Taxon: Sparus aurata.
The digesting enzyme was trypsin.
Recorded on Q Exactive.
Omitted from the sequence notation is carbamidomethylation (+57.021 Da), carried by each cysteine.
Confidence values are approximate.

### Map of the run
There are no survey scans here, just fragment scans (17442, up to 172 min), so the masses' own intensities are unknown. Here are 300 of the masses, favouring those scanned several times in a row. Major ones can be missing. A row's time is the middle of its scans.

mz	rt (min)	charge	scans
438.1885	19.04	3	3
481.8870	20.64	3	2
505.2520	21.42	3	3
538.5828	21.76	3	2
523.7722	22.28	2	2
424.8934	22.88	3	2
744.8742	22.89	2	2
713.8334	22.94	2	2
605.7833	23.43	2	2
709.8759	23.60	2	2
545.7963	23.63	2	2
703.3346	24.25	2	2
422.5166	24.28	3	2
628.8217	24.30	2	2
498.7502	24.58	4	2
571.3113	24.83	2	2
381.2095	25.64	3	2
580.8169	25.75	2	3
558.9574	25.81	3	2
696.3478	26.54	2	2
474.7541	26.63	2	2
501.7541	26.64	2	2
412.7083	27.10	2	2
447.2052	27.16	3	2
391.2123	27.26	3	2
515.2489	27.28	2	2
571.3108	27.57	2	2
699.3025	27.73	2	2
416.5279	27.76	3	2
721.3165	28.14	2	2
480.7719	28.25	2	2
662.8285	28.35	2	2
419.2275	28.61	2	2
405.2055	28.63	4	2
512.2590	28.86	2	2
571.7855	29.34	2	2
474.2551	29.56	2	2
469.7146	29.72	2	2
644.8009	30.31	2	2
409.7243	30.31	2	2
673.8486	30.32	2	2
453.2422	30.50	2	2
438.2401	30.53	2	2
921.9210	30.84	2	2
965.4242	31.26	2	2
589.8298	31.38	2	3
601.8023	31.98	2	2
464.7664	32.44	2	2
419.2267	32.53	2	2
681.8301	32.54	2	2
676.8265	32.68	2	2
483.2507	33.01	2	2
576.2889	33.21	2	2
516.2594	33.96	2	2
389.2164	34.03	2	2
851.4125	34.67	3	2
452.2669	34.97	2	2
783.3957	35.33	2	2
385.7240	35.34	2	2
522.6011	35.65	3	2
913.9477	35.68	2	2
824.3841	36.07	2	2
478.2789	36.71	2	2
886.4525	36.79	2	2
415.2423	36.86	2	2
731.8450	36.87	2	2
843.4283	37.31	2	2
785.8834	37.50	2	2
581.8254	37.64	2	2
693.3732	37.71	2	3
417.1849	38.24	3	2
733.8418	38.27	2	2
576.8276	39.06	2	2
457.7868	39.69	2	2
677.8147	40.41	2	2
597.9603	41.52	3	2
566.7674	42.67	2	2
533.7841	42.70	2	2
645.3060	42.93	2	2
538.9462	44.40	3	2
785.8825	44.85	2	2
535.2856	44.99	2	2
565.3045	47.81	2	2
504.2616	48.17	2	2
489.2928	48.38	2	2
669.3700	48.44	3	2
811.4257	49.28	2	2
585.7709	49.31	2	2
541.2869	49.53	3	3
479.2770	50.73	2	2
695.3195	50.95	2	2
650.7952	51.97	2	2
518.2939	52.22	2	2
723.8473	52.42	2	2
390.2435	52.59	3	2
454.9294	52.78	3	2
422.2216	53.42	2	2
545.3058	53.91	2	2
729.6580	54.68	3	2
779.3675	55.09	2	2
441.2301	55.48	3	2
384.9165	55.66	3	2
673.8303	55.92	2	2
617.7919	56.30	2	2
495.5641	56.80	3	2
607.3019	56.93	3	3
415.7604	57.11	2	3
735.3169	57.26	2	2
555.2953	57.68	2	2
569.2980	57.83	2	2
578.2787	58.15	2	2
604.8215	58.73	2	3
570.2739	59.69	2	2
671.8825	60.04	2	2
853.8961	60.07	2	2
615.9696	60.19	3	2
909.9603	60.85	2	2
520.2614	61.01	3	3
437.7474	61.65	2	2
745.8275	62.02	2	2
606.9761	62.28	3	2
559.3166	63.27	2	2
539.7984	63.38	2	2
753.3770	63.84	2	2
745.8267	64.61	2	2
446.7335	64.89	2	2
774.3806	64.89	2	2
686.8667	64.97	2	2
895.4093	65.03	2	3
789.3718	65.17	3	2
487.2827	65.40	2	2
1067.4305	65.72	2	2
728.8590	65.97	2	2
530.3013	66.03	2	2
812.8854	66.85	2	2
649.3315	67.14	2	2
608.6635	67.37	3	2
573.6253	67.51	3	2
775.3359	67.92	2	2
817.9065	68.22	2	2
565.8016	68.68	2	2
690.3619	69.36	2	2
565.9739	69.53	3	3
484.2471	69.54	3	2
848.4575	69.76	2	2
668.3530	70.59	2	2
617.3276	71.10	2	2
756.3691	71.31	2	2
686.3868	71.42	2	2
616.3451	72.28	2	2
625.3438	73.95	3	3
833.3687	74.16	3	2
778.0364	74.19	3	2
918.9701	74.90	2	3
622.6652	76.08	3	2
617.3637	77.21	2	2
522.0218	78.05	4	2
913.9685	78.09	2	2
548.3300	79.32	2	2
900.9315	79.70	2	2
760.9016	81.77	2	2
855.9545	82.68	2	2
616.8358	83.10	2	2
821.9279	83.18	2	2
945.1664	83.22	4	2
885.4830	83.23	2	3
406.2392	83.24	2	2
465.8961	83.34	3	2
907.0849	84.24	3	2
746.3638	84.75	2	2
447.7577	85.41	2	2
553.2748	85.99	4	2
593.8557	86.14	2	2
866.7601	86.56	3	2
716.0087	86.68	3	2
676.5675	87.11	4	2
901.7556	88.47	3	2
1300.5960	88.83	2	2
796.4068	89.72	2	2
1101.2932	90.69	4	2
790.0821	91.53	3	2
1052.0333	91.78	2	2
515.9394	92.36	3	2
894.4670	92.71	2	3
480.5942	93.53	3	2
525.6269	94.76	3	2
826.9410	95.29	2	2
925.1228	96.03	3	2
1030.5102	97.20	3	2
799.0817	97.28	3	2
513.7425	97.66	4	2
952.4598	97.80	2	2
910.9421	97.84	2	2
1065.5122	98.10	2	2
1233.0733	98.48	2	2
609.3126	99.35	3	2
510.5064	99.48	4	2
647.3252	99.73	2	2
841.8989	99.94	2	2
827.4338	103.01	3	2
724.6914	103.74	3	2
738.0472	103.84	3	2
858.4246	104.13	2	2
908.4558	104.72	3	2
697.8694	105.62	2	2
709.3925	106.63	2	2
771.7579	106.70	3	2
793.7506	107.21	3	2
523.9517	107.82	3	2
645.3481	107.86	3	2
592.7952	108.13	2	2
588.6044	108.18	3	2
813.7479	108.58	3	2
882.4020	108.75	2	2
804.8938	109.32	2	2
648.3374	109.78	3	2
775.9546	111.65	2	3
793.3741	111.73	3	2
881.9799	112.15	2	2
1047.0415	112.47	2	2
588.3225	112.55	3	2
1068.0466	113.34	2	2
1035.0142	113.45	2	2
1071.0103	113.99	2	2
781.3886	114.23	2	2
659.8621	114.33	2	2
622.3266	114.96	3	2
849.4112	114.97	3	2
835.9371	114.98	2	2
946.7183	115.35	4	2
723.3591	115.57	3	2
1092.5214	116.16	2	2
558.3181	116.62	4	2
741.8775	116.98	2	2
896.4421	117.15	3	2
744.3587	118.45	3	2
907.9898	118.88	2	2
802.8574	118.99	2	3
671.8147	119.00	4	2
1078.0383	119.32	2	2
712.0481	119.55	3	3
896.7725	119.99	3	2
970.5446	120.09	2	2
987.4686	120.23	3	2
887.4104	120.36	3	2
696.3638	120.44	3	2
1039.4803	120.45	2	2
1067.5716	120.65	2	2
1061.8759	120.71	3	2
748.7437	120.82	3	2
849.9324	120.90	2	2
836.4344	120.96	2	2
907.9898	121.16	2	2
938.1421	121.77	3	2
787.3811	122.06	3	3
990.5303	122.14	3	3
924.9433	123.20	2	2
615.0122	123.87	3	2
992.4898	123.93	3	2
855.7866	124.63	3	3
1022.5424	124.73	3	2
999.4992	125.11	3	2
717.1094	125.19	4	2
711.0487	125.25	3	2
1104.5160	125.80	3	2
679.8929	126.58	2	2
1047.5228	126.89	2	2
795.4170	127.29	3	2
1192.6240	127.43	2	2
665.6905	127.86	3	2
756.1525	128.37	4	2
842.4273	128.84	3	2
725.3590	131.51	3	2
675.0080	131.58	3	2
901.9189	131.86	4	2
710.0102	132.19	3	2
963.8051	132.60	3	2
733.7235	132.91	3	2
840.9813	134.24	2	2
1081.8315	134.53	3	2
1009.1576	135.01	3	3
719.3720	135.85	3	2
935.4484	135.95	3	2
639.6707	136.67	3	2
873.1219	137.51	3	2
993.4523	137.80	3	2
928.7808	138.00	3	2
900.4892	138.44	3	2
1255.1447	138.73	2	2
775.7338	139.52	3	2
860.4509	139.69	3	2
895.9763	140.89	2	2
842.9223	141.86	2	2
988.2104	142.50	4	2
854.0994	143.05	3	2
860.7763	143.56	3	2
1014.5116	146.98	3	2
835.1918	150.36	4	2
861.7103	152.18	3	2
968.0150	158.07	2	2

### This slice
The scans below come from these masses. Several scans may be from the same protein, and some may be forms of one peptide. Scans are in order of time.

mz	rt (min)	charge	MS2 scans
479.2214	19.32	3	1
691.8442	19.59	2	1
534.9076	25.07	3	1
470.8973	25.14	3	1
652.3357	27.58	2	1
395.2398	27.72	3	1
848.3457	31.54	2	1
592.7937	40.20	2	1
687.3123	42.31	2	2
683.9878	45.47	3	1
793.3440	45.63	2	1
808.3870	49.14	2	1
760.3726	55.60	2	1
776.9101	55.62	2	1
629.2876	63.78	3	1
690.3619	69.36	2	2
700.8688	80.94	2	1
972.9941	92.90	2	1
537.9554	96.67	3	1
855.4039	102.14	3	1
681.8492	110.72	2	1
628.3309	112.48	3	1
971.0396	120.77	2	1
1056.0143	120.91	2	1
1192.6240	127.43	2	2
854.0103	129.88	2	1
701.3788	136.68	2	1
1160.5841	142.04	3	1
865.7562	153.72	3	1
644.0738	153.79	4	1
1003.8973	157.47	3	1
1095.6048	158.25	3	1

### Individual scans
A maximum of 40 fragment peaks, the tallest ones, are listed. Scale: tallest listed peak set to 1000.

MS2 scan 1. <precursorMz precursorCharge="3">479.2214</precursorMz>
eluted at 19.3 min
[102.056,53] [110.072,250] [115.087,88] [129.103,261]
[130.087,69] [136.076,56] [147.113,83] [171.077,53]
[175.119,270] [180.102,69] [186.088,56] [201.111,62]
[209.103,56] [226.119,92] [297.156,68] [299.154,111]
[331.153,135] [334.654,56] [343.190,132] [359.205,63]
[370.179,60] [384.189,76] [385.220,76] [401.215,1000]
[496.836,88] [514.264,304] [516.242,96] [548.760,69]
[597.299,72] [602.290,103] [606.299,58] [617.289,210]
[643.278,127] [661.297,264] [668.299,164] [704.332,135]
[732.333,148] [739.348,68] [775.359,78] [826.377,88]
Sequence: IRDEM[Oxidation]ASTDPER
Confidence: 99%
Protein: a variant or close relative of Calcium-transporting ATPase (ATP2A2, A0A671UQP5)
Explained peaks: 175.119 y1+, 401.215 y3+, 201.111 y3++, 516.242 y4+, 617.289 y5+, 775.359 y7+, 385.220 b3+, 514.264 b4+, 661.297 b5+, 331.153 b5++, 732.333 b6+, 384.189 y3-NH3+, 597.299 b5-CH4SO+, 102.056 imm(E)

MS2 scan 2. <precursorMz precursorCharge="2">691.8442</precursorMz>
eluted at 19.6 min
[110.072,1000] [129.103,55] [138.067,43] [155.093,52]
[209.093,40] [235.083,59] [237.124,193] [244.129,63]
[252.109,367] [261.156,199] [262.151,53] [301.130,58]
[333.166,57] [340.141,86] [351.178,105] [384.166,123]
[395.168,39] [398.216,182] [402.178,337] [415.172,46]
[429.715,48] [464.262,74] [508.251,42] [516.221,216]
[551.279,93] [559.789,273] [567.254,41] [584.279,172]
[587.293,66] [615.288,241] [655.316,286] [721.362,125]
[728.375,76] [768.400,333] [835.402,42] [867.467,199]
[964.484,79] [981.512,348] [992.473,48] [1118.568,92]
Sequence: TYHNVIAGEHNK
Confidence: 99%
Protein: chymotrypsin (Q4QY74)
Explained peaks: 261.156 y2+, 398.216 y3+, 584.279 y5+, 655.316 y6+, 768.400 y7+, 867.467 y8+, 981.512 y9+, 1118.568 y10+, 559.789 y10++, 402.178 b3+, 516.221 b4+, 615.288 b5+, 728.375 b6+, 129.103 y1-H2O+, 244.129 y2-NH3+, 567.254 y5-NH3+, 964.484 y9-NH3+, 551.279 y10-NH3++, 384.166 b3-H2O+, 237.124 a2+, 587.293 a5+, 252.109 int(HN), 301.130 int(YH), 351.178 int(HNV), 395.168 int(AGEH), 415.172 int(YHN), 464.262 int(HNVI), 110.072 imm(H)

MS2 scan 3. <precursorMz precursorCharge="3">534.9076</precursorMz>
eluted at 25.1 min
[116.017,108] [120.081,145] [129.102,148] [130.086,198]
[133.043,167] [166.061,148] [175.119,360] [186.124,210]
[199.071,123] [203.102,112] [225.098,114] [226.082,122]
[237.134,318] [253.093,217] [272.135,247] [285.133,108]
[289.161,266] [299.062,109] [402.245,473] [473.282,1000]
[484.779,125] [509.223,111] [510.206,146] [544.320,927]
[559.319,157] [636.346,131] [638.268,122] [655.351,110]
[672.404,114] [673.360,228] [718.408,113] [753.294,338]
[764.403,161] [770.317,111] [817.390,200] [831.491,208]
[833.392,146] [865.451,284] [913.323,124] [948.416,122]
Sequence: QNFHQDCEAAINR
Confidence: 99%
Protein: Ferritin (fth1a, A0A671TR55)
Explained peaks: 175.119 y1+, 289.161 y2+, 402.245 y3+, 473.282 y4+, 544.320 y5+, 673.360 y6+, 833.392 y7+, 948.416 y8+, 770.317 b6+, 272.135 y2-NH3+, 655.351 y6-H2O+, 225.098 b2-H2O+, 226.082 b2-NH3+, 509.223 b4-H2O+, 510.206 b4-NH3+, 638.268 b5-NH3+, 753.294 b6-NH3+, 913.323 b7-NH3+, 285.133 int(FH), 120.081 imm(F), 133.043 imm(C(cam))

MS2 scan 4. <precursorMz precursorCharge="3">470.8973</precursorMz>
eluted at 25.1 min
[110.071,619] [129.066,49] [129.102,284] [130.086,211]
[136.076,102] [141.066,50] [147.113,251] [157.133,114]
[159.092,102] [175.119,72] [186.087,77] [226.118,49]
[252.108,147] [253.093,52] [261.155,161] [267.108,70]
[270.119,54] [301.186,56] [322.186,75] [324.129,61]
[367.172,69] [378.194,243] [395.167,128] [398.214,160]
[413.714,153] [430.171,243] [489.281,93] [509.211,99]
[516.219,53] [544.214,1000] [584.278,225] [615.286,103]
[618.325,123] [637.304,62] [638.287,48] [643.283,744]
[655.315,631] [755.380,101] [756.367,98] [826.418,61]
Compared with scan 2, the neutral mass is about 28.00 Da heavier. Shared peaks include scan 2's y2+, y3+, y5+ and y6+. Moved by the same mass: scan 2's b3+ to 430.171, b4+ to 544.214, b5+ to 643.283, b6+ to 756.367.
Sequence: [Formyl]-TYHNVIAGEHNK
Confidence: 90%
Protein: chymotrypsin (Q4QY74)
Explained peaks: 147.113 y1+, 261.155 y2+, 398.214 y3+, 584.278 y5+, 655.315 y6+, 430.171 b3+, 544.214 b4+, 643.283 b5+, 756.367 b6+, 129.102 y1-H2O+, 130.086 y1-NH3+, 637.304 y6-H2O+, 638.287 y6-NH3+, 516.219 a4+, 615.286 a5+, 129.066 int(AG), 252.108 int(HN), 267.108 int(EH), 324.129 int(GEH), 395.167 int(AGEH), 110.071 imm(H), 136.076 imm(Y)

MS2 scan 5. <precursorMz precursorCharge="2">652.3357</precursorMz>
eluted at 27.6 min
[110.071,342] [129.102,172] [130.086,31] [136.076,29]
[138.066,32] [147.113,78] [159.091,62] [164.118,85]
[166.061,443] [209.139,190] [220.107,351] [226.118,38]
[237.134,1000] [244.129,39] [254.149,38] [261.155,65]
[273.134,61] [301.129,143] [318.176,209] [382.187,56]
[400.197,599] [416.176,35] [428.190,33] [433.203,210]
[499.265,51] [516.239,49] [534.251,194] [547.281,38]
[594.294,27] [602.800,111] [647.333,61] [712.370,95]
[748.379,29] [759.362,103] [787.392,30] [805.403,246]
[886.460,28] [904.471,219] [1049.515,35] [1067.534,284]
Sequence: VHYVGTLTN[Deamidated]GNK
Confidence: 99%
Protein: peptidylprolyl isomerase (LOC115572251, A0A671TUY9)
Explained peaks: 147.113 y1+, 261.155 y2+, 318.176 y3+, 433.203 y4+, 534.251 y5+, 647.333 y6+, 748.379 y7+, 805.403 y8+, 904.471 y9+, 1067.534 y10+, 602.800 y11++, 237.134 b2+, 400.197 b3+, 499.265 b4+, 129.102 y1-H2O+, 130.086 y1-NH3+, 244.129 y2-NH3+, 416.176 y4-NH3+, 516.239 y5-H2O+, 787.392 y8-H2O+, 886.460 y9-H2O+, 1049.515 y10-H2O+, 382.187 b3-H2O+, 209.139 a2+, 273.134 int(HY-CO), 301.129 int(HY), 110.071 imm(H), 136.076 imm(Y)

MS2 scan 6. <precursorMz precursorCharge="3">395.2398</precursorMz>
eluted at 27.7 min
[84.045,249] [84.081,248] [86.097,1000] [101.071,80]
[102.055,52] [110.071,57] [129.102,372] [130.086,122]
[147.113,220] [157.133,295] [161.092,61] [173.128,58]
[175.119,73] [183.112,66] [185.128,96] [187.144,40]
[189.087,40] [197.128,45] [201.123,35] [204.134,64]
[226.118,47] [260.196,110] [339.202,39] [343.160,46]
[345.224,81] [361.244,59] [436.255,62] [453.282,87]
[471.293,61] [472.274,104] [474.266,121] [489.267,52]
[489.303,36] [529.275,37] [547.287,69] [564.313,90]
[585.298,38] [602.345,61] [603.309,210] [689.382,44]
Sequence: EVKPQIQTLK
Confidence: 90%
Protein: Proteasome activator complex subunit 1 (PSME1, A0A671VJV3)
Explained peaks: 147.113 y1+, 260.196 y2+, 361.244 y3+, 489.303 y4+, 129.102 y1-H2O+, 130.086 y1-NH3+, 471.293 y4-H2O+, 472.274 y4-NH3+, 339.202 b3-H2O+, 436.255 b4-H2O+, 564.313 b5-H2O+, 102.055 a1+, 201.123 a2+, 226.118 int(PQ), 453.282 int(VKPQ), 84.045 imm(E-H2O), 84.081 imm(K-NH3), 86.097 imm(L/I), 101.071 imm(Q)

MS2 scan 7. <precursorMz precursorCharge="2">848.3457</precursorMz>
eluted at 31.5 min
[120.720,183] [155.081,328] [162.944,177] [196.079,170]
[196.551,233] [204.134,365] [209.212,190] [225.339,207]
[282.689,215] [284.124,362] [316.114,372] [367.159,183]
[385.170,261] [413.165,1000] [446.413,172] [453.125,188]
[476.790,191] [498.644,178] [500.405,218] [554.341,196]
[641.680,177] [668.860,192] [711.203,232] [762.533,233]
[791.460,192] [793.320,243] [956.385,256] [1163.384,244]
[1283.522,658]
Sequence: PGEEPTEYTDDEEGK
Confidence: 90%
Protein: Membrane-associated progesterone receptor component 1 (PGRMC1, A0A671UIM2)
Explained peaks: 204.134 y2+, 793.320 y7+, 956.385 y8+, 1283.522 y11+, 155.081 b2+, 284.124 b3+, 413.165 b4+, 385.170 a4+, 316.114 int(GEE)

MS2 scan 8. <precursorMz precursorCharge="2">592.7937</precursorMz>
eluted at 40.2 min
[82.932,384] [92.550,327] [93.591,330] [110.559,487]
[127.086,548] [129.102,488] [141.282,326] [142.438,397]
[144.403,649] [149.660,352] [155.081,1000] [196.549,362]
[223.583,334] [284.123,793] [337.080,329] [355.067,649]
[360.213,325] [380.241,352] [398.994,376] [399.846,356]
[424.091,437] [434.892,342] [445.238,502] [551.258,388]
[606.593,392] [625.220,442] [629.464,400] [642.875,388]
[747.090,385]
Sequence: GPEVDIEGPSGK
Confidence: 90%
Protein: AHNAK nucleoprotein (AHNAK, A0A671VWS5)
Explained peaks: 445.238 y5+, 155.081 b2+, 284.123 b3+, 129.102 y1-H2O+, 127.086 a2+

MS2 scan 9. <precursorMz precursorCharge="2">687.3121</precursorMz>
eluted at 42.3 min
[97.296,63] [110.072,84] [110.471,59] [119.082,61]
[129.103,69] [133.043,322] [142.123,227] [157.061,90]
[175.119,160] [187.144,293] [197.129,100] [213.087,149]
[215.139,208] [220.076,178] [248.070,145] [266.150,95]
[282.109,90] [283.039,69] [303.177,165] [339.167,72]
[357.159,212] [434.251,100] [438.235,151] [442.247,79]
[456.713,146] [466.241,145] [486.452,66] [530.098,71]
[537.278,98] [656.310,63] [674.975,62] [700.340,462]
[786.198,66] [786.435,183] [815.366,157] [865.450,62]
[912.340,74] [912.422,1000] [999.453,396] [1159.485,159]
Sequence: LTCSPDYAYGAR
Confidence: 99%
Protein: peptidylprolyl isomerase (LOC115572251, A0A671TUY9)
Explained peaks: 175.119 y1+, 303.177 y3+, 466.241 y4+, 537.278 y5+, 700.340 y6+, 815.366 y7+, 912.422 y8+, 456.713 y8++, 999.453 y9+, 1159.485 y10+, 215.139 b2+, 197.129 b2-H2O+, 357.159 b3-H2O+, 187.144 a2+, 213.087 int(PD), 220.076 int(CS-CO), 248.070 int(CS), 133.043 imm(C(cam))

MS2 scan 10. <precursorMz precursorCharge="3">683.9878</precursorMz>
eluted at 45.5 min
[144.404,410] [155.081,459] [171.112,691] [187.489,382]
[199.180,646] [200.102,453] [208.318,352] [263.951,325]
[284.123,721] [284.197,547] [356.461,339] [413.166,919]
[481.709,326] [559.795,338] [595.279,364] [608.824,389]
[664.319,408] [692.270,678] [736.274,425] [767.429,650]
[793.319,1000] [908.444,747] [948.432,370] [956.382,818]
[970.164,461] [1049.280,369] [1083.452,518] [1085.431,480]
Against scan 7, the neutral mass is about 354.26 Da heavier. Shared peaks include that scan's y7+ and y8+. Shifted by that mass: that scan's b4+ to 767.429 (b7+ here).
Sequence: LLKPGEEPTEYTDDEEGK
Confidence: 90%
Protein: Membrane-associated progesterone receptor component 1 (PGRMC1, A0A671UIM2)
Explained peaks: 692.270 y6+, 793.319 y7+, 956.382 y8+, 1085.431 y9+, 767.429 b7+, 199.180 a2+, 284.123 int(PGE), 413.166 int(PGEE)

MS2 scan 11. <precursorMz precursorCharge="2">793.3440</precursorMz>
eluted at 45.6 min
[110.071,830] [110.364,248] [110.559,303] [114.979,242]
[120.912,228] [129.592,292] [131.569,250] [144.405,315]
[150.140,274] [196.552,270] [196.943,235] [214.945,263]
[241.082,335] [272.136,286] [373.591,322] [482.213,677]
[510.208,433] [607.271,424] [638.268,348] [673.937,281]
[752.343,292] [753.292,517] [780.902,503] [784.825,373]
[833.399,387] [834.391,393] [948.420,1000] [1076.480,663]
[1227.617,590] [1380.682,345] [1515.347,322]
Against scan 3, the neutral mass is about 17.03 Da lighter. The peaks in common include that scan's y7+ and y8+. Moved by the same mass: scan 3's b6+ to 753.292.
Sequence: [Gln->pyro-Glu]-QNFHQDCEAAINR
Confidence: 90%
Protein: Ferritin (fth1a, A0A671TR55)
Explained peaks: 833.399 y7+, 948.420 y8+, 1076.480 y9+, 607.271 y10++, 510.208 b4+, 638.268 b5+, 753.292 b6+, 272.136 y2-NH3+, 482.213 a4+, 784.825 precursor-NH3++, 110.071 imm(H)

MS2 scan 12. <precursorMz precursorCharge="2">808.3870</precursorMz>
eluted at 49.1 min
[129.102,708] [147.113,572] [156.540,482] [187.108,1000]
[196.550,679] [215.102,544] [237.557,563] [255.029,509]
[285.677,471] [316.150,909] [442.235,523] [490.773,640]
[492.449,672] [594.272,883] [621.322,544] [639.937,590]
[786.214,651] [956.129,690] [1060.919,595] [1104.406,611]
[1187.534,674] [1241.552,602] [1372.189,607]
Sequence: no reliable match

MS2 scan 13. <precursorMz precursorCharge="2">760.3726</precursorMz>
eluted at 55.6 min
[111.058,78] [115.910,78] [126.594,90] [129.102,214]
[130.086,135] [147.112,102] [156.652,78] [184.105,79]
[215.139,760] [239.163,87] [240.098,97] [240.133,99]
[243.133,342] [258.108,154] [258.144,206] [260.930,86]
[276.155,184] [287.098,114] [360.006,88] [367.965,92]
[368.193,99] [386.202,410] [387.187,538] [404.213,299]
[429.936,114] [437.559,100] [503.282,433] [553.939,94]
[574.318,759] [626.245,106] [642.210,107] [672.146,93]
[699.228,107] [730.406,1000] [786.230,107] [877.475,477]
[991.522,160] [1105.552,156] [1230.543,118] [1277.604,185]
Sequence: IEDGNNFGVAVQEK
Confidence: 99%
Protein: Proteasome activator complex subunit 1 (PSME1, A0A671VJV3)
Explained peaks: 147.112 y1+, 276.155 y2+, 404.213 y3+, 503.282 y4+, 574.318 y5+, 730.406 y7+, 877.475 y8+, 991.522 y9+, 1105.552 y10+, 1277.604 y12+, 243.133 b2+, 129.102 y1-H2O+, 130.086 y1-NH3+, 258.144 y2-H2O+, 386.202 y3-H2O+, 387.187 y3-NH3+, 626.245 b6-NH3+, 215.139 a2+, 240.098 int(QE-H2O), 258.108 int(QE), 287.098 int(DGN)

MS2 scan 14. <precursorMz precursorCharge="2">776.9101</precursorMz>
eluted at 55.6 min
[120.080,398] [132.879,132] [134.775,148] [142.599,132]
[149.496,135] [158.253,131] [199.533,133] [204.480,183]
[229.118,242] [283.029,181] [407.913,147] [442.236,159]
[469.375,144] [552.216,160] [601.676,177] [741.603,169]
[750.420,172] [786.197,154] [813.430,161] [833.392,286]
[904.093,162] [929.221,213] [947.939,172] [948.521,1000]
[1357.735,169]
Sequence: EVFTQPTPAAAAPPR
Confidence: 60%
Not ruled out: something unlisted, 40%
Protein: mitogen-activated protein kinase kinase (MAP2K6, A0A671YP87), if the peptide is right
Explained peaks: 750.420 y8+, 948.521 y10+, 229.118 b2+, 120.080 imm(F)

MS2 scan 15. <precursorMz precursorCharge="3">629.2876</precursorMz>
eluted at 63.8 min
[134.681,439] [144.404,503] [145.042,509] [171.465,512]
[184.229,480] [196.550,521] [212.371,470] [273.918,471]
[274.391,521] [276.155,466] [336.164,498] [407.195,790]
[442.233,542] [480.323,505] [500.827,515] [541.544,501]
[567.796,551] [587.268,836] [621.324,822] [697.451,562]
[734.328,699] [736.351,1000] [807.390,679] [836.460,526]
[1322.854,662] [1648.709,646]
Sequence: DKVDEFSGSNADTLMEK
Confidence: 90%
Protein: Thioredoxin (txnb, A0A671UH17)
Explained peaks: 276.155 y2+, 407.195 y3+, 621.324 y5+, 736.351 y6+, 807.390 y7+, 587.268 b5+, 734.328 b6+

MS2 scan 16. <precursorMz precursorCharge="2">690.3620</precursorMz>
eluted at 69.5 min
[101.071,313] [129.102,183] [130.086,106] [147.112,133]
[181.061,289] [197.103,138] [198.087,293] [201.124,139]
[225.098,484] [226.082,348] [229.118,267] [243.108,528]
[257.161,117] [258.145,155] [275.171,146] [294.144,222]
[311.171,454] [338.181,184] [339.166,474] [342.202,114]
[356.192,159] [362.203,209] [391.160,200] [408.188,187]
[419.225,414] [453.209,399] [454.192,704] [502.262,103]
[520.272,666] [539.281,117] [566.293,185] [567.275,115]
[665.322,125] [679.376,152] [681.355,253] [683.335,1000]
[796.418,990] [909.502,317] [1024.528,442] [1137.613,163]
Sequence: QNIDILYTGSQK
Confidence: 99%
Protein: Alanine--glyoxylate aminotransferase (AGXT, A0A671UVS9)
Explained peaks: 147.112 y1+, 275.171 y2+, 362.203 y3+, 419.225 y4+, 520.272 y5+, 683.335 y6+, 796.418 y7+, 909.502 y8+, 1024.528 y9+, 1137.613 y10+, 243.108 b2+, 356.192 b3+, 129.102 y1-H2O+, 130.086 y1-NH3+, 257.161 y2-H2O+, 258.145 y2-NH3+, 502.262 y5-H2O+, 665.322 y6-H2O+, 225.098 b2-H2O+, 226.082 b2-NH3+, 338.181 b3-H2O+, 339.166 b3-NH3+, 453.209 b4-H2O+, 454.192 b4-NH3+, 566.293 b5-H2O+, 567.275 b5-NH3+, 679.376 b6-H2O+, 101.071 a1+, 681.355 precursor-H2O++, 201.124 int(ID-CO), 229.118 int(ID), 342.202 int(IDI)

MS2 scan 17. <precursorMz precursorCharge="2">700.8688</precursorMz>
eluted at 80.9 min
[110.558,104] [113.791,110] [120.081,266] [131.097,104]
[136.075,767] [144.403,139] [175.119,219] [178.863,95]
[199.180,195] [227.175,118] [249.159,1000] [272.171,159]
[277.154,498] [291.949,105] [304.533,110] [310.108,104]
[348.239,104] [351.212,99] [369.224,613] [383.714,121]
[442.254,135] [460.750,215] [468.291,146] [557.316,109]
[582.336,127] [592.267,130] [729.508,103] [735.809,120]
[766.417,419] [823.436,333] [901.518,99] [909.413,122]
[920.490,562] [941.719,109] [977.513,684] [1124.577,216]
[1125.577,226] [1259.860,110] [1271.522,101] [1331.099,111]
Sequence: YLFGPGPSNVPPR
Confidence: 99%
Protein: Alanine--glyoxylate aminotransferase (AGXT, A0A671UVS9)
Explained peaks: 175.119 y1+, 272.171 y2+, 369.224 y3+, 468.291 y4+, 582.336 y5+, 766.417 y7+, 383.714 y7++, 823.436 y8+, 920.490 y9+, 460.750 y9++, 977.513 y10+, 1124.577 y11+, 277.154 b2+, 351.212 y3-H2O+, 249.159 a2+, 120.081 imm(F), 136.075 imm(Y), 1125.577 y11+ isotope

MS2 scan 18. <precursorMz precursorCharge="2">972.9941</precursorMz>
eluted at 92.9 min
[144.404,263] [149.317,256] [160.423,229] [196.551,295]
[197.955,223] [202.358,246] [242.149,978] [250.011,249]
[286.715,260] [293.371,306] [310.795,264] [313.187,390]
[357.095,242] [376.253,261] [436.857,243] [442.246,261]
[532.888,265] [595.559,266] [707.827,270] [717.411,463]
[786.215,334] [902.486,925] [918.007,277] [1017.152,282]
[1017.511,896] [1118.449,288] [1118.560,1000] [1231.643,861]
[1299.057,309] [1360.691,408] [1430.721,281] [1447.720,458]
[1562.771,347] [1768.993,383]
Sequence: IQAANSELTDGQVQAMLR
Confidence: 99%
Protein: acetyl-CoA carboxylase (ACACA, A0A671USZ3)
Explained peaks: 717.411 y6+, 902.486 y8+, 1017.511 y9+, 1118.560 y10+, 1231.643 y11+, 1360.691 y12+, 1447.720 y13+, 242.149 b2+, 313.187 b3+

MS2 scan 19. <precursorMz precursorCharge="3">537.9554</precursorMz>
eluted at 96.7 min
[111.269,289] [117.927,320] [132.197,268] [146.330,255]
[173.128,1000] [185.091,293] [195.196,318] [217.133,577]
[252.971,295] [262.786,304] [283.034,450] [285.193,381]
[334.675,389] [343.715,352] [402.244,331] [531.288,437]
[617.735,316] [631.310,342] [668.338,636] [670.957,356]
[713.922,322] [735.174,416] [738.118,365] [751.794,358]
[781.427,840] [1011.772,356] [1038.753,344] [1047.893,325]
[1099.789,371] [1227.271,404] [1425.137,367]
Sequence: SLPFTDAVIHEVQR
Confidence: 85%
Not ruled out: SLPFTDAVLHEVQR, 5%
Leucine and isoleucine cannot be told apart here.
Protein: Cytochrome P450, family 2, subfamily Y, polypeptide 3 (LOC115575969, A0A671WT51)
Explained peaks, assuming the first: 402.244 y3+, 531.288 y4+, 668.338 y5+, 334.675 y5++, 781.427 y6+, 173.128 a2+

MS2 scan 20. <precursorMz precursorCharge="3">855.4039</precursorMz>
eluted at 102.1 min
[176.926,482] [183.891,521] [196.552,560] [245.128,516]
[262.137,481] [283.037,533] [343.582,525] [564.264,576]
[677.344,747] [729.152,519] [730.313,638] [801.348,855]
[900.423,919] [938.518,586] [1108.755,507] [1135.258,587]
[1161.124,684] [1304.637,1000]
Sequence: SHN[Deamidated]GGIYAVSWSPDSSQLISASGDK
Confidence: 80%
Not ruled out: something unlisted, 20%
Protein: WD repeat domain 1 (WDR1, A0A671UFW9), if the peptide is right
Explained peaks: 262.137 y2+, 564.264 y6+, 677.344 y7+, 1304.637 y13+, 730.313 b7+, 801.348 b8+, 900.423 b9+

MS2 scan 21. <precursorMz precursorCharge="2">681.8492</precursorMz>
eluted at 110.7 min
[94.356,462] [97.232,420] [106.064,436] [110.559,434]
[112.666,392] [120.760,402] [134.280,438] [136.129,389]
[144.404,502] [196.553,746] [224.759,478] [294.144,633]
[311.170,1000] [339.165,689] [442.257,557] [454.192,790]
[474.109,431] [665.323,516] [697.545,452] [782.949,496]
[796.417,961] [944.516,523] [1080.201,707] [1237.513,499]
Sequence: [Gln->pyro-Glu]-QNIDILYTGSQK
Confidence: 90%
Protein: Alanine--glyoxylate aminotransferase (AGXT, A0A671UVS9)
Explained peaks: 796.417 y7+, 339.165 b3+, 454.192 b4+, 665.323 y6-H2O+, 311.170 a3+

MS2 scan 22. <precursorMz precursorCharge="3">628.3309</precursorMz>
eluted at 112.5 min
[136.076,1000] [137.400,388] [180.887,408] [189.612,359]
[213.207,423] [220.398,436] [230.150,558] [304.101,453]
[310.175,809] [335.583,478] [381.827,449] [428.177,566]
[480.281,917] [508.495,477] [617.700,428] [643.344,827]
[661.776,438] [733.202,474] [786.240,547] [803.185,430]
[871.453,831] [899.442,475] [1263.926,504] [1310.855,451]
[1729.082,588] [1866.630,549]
Sequence: TKPSDQELLDLYGLYK
Confidence: 90%
Protein: Acyl-CoA binding domain containing 7 (ACBD7, A0A671UQK5)
Explained peaks: 310.175 y2+, 480.281 y4+, 643.344 y5+, 871.453 y7+, 230.150 b2+, 899.442 b8+, 428.177 int(PSDQ), 136.076 imm(Y)

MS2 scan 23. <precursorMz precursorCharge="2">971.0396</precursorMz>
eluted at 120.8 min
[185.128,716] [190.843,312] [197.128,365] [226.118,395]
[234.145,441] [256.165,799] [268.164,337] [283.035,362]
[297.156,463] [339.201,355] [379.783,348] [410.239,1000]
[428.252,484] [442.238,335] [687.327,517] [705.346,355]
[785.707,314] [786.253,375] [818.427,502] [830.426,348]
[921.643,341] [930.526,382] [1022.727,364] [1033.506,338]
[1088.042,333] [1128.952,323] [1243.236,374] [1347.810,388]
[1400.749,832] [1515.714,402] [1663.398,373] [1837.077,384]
Sequence: IAAATIGNANILLQIDN[Deamidated]SK
Confidence: 85%
Not ruled out: something unlisted, 15%
Protein: Keratin 15 (krt94, A0A671TYG4) (or a close relative)
Explained peaks: 234.145 y2+, 705.346 y6+, 818.427 y7+, 1400.749 y13+, 185.128 b2+, 256.165 b3+, 428.252 b5+, 687.327 y6-H2O+, 410.239 b5-H2O+

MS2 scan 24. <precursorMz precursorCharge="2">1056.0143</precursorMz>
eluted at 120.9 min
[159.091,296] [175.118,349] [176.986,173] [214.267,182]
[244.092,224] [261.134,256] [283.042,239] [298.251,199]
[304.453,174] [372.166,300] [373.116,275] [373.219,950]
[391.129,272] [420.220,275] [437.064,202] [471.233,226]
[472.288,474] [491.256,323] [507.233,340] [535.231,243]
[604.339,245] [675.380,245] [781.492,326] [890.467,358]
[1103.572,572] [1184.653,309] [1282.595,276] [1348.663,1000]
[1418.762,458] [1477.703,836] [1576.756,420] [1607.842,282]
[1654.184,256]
Sequence: GAWGYVEGGMGGVSQAIASSAR
Confidence: 90%
Protein: Pyridine nucleotide-disulfide oxidoreductase domain-containing protein 2 (pyroxd2, A0A671VYA8)
Explained peaks: 175.118 y1+, 420.220 y4+, 491.256 y5+, 604.339 y6+, 675.380 y7+, 890.467 y9+, 1103.572 y12+, 1348.663 y15+, 1477.703 y16+, 372.166 b4+, 535.231 b5+, 507.233 a5+, 244.092 int(EGG), 159.091 imm(W)

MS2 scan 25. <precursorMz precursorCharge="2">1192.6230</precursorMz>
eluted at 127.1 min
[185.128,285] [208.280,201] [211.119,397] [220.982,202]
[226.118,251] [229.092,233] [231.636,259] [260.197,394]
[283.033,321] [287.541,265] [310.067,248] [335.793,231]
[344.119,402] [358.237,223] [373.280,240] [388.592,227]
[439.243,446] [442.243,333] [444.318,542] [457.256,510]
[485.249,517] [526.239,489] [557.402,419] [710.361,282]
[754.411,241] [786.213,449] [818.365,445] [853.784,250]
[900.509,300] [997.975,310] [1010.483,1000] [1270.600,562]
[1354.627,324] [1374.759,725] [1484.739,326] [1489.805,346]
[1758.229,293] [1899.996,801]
Sequence: VFTHPQWNPYTINNDIALIK
Confidence: 90%
Protein: chymotrypsin (Q4QY74)
Explained peaks: 260.197 y2+, 373.280 y3+, 444.318 y4+, 557.402 y5+, 900.509 y8+, 1374.759 y12+, 1899.996 y16+, 485.249 b4+, 710.361 b6+, 1010.483 b8+, 1270.600 b10+, 1484.739 b12+, 1354.627 b11-NH3+, 997.975 b17-NH3++, 457.256 a4+, 185.128 int(IA), 226.118 int(PQ), 229.092 int(NN), 344.119 int(NND), 526.239 int(PQWN)

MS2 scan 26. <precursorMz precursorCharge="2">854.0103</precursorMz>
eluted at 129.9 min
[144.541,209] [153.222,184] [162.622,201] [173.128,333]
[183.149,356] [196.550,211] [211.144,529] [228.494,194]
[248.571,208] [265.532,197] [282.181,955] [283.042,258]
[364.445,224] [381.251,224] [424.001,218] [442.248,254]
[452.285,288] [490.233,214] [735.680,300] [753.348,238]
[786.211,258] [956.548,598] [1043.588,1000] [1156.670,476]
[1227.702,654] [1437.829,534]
Sequence: VAVPLAISGGQIAILER
Confidence: 90%
Protein: Coronin (CORO7, A0A671YCA1)
Explained peaks: 956.548 y9+, 1043.588 y10+, 1156.670 y11+, 1227.702 y12+, 1437.829 y14+, 282.181 int(PLA), 381.251 int(AVPL)

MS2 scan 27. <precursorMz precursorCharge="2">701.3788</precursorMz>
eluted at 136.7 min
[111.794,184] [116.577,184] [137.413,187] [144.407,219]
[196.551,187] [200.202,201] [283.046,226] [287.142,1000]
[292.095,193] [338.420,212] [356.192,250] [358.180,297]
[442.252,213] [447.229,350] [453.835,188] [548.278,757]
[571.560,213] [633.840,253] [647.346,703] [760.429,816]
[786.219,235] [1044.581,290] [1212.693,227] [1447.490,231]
Sequence: [Acetyl]-MLAGNILVTGTNR
Confidence: 99%
Protein: Zgc:158868 (zgc:158868, A0A671Y4L5)
Explained peaks: 447.229 y4+, 548.278 y5+, 647.346 y6+, 760.429 y7+, 1044.581 y10+, 287.142 b2+, 358.180 b3+, 356.192 int(LAGN)

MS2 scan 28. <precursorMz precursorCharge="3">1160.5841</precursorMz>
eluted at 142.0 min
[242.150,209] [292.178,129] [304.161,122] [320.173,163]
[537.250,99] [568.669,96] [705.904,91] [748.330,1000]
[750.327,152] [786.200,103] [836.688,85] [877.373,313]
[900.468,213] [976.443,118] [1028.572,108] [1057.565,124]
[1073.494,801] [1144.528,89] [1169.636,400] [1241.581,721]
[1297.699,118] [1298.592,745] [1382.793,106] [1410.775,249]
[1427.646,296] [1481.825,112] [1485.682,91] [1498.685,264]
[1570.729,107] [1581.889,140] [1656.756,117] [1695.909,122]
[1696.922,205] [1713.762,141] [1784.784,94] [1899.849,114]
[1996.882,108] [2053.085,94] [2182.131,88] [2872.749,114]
Sequence: RYPQNLQGVLQLAVDAGSAAEGPAPVEPMSEER
Confidence: 99%
Protein: Hsp70-binding protein 1 (HSPBP1, A0A671VRU3)
Explained peaks: 304.161 y2+, 748.330 y6+, 877.373 y7+, 976.443 y8+, 1073.494 y9+, 537.250 y9++, 1144.528 y10+, 1241.581 y11+, 1298.592 y12+, 1427.646 y13+, 1498.685 y14+, 1656.756 y16+, 1713.762 y17+, 1899.849 y19+, 320.173 b2+, 900.468 b7+, 1169.636 b10+, 1297.699 b11+, 1410.775 b12+, 705.904 b12++, 1481.825 b13+, 1695.909 b15+, 2053.085 b20+, 2182.131 b21+, 292.178 a2+, 1382.793 a12+, 242.150 int(LQ), 1696.922 b15+ isotope

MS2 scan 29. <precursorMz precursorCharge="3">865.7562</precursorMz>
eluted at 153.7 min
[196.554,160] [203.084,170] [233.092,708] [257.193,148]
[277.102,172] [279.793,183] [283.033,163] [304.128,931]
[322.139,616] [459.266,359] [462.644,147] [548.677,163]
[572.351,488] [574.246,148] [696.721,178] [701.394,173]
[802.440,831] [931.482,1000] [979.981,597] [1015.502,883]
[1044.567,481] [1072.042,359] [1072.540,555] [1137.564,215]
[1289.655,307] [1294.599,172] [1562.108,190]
Sequence: no reliable match

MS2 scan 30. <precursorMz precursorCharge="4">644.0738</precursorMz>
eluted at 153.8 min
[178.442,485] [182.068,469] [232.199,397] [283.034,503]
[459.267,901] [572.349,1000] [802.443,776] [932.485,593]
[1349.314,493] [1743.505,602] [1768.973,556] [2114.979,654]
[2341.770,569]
Sequence: YSAMLAGFQTTINMLETELANVR
Confidence: 60%
Not ruled out: something unlisted, 40%
Protein: Keratin 15 (krt94, A0A671TYG4) (or a close relative), if the peptide is right
Explained peaks: 459.267 y4+, 572.349 y5+, 802.443 y7+, 2114.979 b19+

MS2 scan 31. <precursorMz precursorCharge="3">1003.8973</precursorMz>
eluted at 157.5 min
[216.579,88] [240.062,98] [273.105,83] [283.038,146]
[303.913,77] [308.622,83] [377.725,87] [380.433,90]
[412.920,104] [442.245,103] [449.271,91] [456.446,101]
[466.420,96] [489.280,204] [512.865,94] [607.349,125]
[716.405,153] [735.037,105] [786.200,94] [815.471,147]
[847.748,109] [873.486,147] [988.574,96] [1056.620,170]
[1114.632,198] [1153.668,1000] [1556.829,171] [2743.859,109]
Sequence: YPLPALAFIQVLQSSDLPAGLVNIISGGR
Confidence: 90%
Protein: Aldehyde dehydrogenase 16 family, member A1 (aldh16a1, A0A671X9Q7)
Explained peaks: 489.280 y5+, 716.405 y7+, 815.471 y8+, 1056.620 y11+, 1153.668 y12+, 873.486 b8+, 1114.632 b10+

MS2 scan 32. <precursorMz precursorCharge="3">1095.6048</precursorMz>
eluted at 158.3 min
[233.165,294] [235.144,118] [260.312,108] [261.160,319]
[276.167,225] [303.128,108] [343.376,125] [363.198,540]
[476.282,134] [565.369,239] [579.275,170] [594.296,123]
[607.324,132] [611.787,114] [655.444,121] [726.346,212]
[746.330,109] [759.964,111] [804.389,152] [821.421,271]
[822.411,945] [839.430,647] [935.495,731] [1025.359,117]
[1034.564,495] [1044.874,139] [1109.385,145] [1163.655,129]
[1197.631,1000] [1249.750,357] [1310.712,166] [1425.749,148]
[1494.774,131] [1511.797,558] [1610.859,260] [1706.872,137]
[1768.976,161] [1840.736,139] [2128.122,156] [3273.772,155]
Sequence: LFYTSNIPIILQSALVSNLYVISQMLSTR
Confidence: 99%
Protein: Protein transport protein SEC61 subunit alpha (SEC61A1, A0A671W4K6)
Explained peaks: 276.167 y2+, 363.198 y3+, 476.282 y4+, 607.324 y5+, 822.411 y7+, 935.495 y8+, 1034.564 y9+, 1197.631 y10+, 1310.712 y11+, 1511.797 y13+, 1610.859 y14+, 261.160 b2+, 726.346 b6+, 839.430 b7+, 1494.774 y13-NH3+, 594.296 b5-H2O+, 821.421 b7-H2O+, 233.165 a2+, 303.128 int(TSN), 565.369 int(PIILQ)

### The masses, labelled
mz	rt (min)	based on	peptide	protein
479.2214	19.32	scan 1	IRDEM[Oxidation]ASTDPER	a variant or close relative of ATP2A2
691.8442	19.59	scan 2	TYHNVIAGEHNK	chymotrypsin (Q4QY74)
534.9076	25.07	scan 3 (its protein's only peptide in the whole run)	QNFHQDCEAAINR	fth1a (rests on one peptide)
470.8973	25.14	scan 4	[Formyl]-TYHNVIAGEHNK	chymotrypsin (Q4QY74)
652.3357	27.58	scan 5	VHYVGTLTN[Deamidated]GNK	peptidylprolyl isomerase (A0A671TUY9)
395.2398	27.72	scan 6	EVKPQIQTLK	PSME1
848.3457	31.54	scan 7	PGEEPTEYTDDEEGK	PGRMC1
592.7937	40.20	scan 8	GPEVDIEGPSGK	AHNAK
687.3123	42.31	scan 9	LTCSPDYAYGAR	peptidylprolyl isomerase (A0A671TUY9)
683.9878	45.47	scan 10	LLKPGEEPTEYTDDEEGK	PGRMC1
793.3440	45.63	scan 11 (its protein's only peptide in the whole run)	[Gln->pyro-Glu]-QNFHQDCEAAINR	fth1a (rests on one peptide)
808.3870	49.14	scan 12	no label	-
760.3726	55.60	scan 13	IEDGNNFGVAVQEK	PSME1
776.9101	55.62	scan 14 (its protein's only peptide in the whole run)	EVFTQPTPAAAAPPR (uncertain)	MAP2K6, if the peptide is right (rests on one peptide)
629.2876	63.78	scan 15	DKVDEFSGSNADTLMEK	txnb
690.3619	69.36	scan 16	QNIDILYTGSQK	AGXT
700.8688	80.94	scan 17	YLFGPGPSNVPPR	AGXT
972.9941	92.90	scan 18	IQAANSELTDGQVQAMLR	ACACA
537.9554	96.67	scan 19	SLPFTDAVIHEVQR	Cytochrome P450, family 2, subfamily Y, polypeptide 3 (A0A671WT51)
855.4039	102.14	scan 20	SHN[Deamidated]GGIYAVSWSPDSSQLISASGDK (uncertain)	WDR1, if the peptide is right
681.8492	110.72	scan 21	[Gln->pyro-Glu]-QNIDILYTGSQK	AGXT
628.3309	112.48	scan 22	TKPSDQELLDLYGLYK	ACBD7
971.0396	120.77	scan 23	IAAATIGNANILLQIDN[Deamidated]SK	krt94 (or a close relative)
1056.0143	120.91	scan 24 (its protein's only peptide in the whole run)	GAWGYVEGGMGGVSQAIASSAR	pyroxd2 (rests on one peptide)
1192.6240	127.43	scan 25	VFTHPQWNPYTINNDIALIK	chymotrypsin (Q4QY74)
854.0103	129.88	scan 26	VAVPLAISGGQIAILER	CORO7
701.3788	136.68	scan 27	[Acetyl]-MLAGNILVTGTNR	Zgc:158868 (A0A671Y4L5)
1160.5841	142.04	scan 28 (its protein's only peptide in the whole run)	RYPQNLQGVLQLAVDAGSAAEGPAPVEPMSEER	HSPBP1 (rests on one peptide)
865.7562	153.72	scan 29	no label	-
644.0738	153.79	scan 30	YSAMLAGFQTTINMLETELANVR (uncertain)	krt94 (or a close relative), if the peptide is right
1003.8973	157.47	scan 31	YPLPALAFIQVLQSSDLPAGLVNIISGGR	aldh16a1
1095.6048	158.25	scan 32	LFYTSNIPIILQSALVSNLYVISQMLSTR	SEC61A1

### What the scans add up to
- Scans 2, 4 and 25: 2 peptides of chymotrypsin (Q4QY74). These scans cover residues 39-50 and 66-85 of its 223 residues.
- Scans 5 and 9: 2 peptides of peptidylprolyl isomerase (LOC115572251, A0A671TUY9). These scans cover residues 25-36 and 75-86 of its 107 residues.
- Scans 6 and 13: 2 peptides of Proteasome activator complex subunit 1 (PSME1, A0A671VJV3). These scans cover residues 141-150 and 167-180 of its 274 residues.
- Scans 7 and 10: 2 peptides of Membrane-associated progesterone receptor component 1 (PGRMC1, A0A671UIM2). These scans cover residues 159-176 of its 181 residues.
- Scans 16, 17 and 21: 2 peptides of Alanine--glyoxylate aminotransferase (AGXT, A0A671UVS9). These scans cover residues 120-132 and 294-305 of its 489 residues.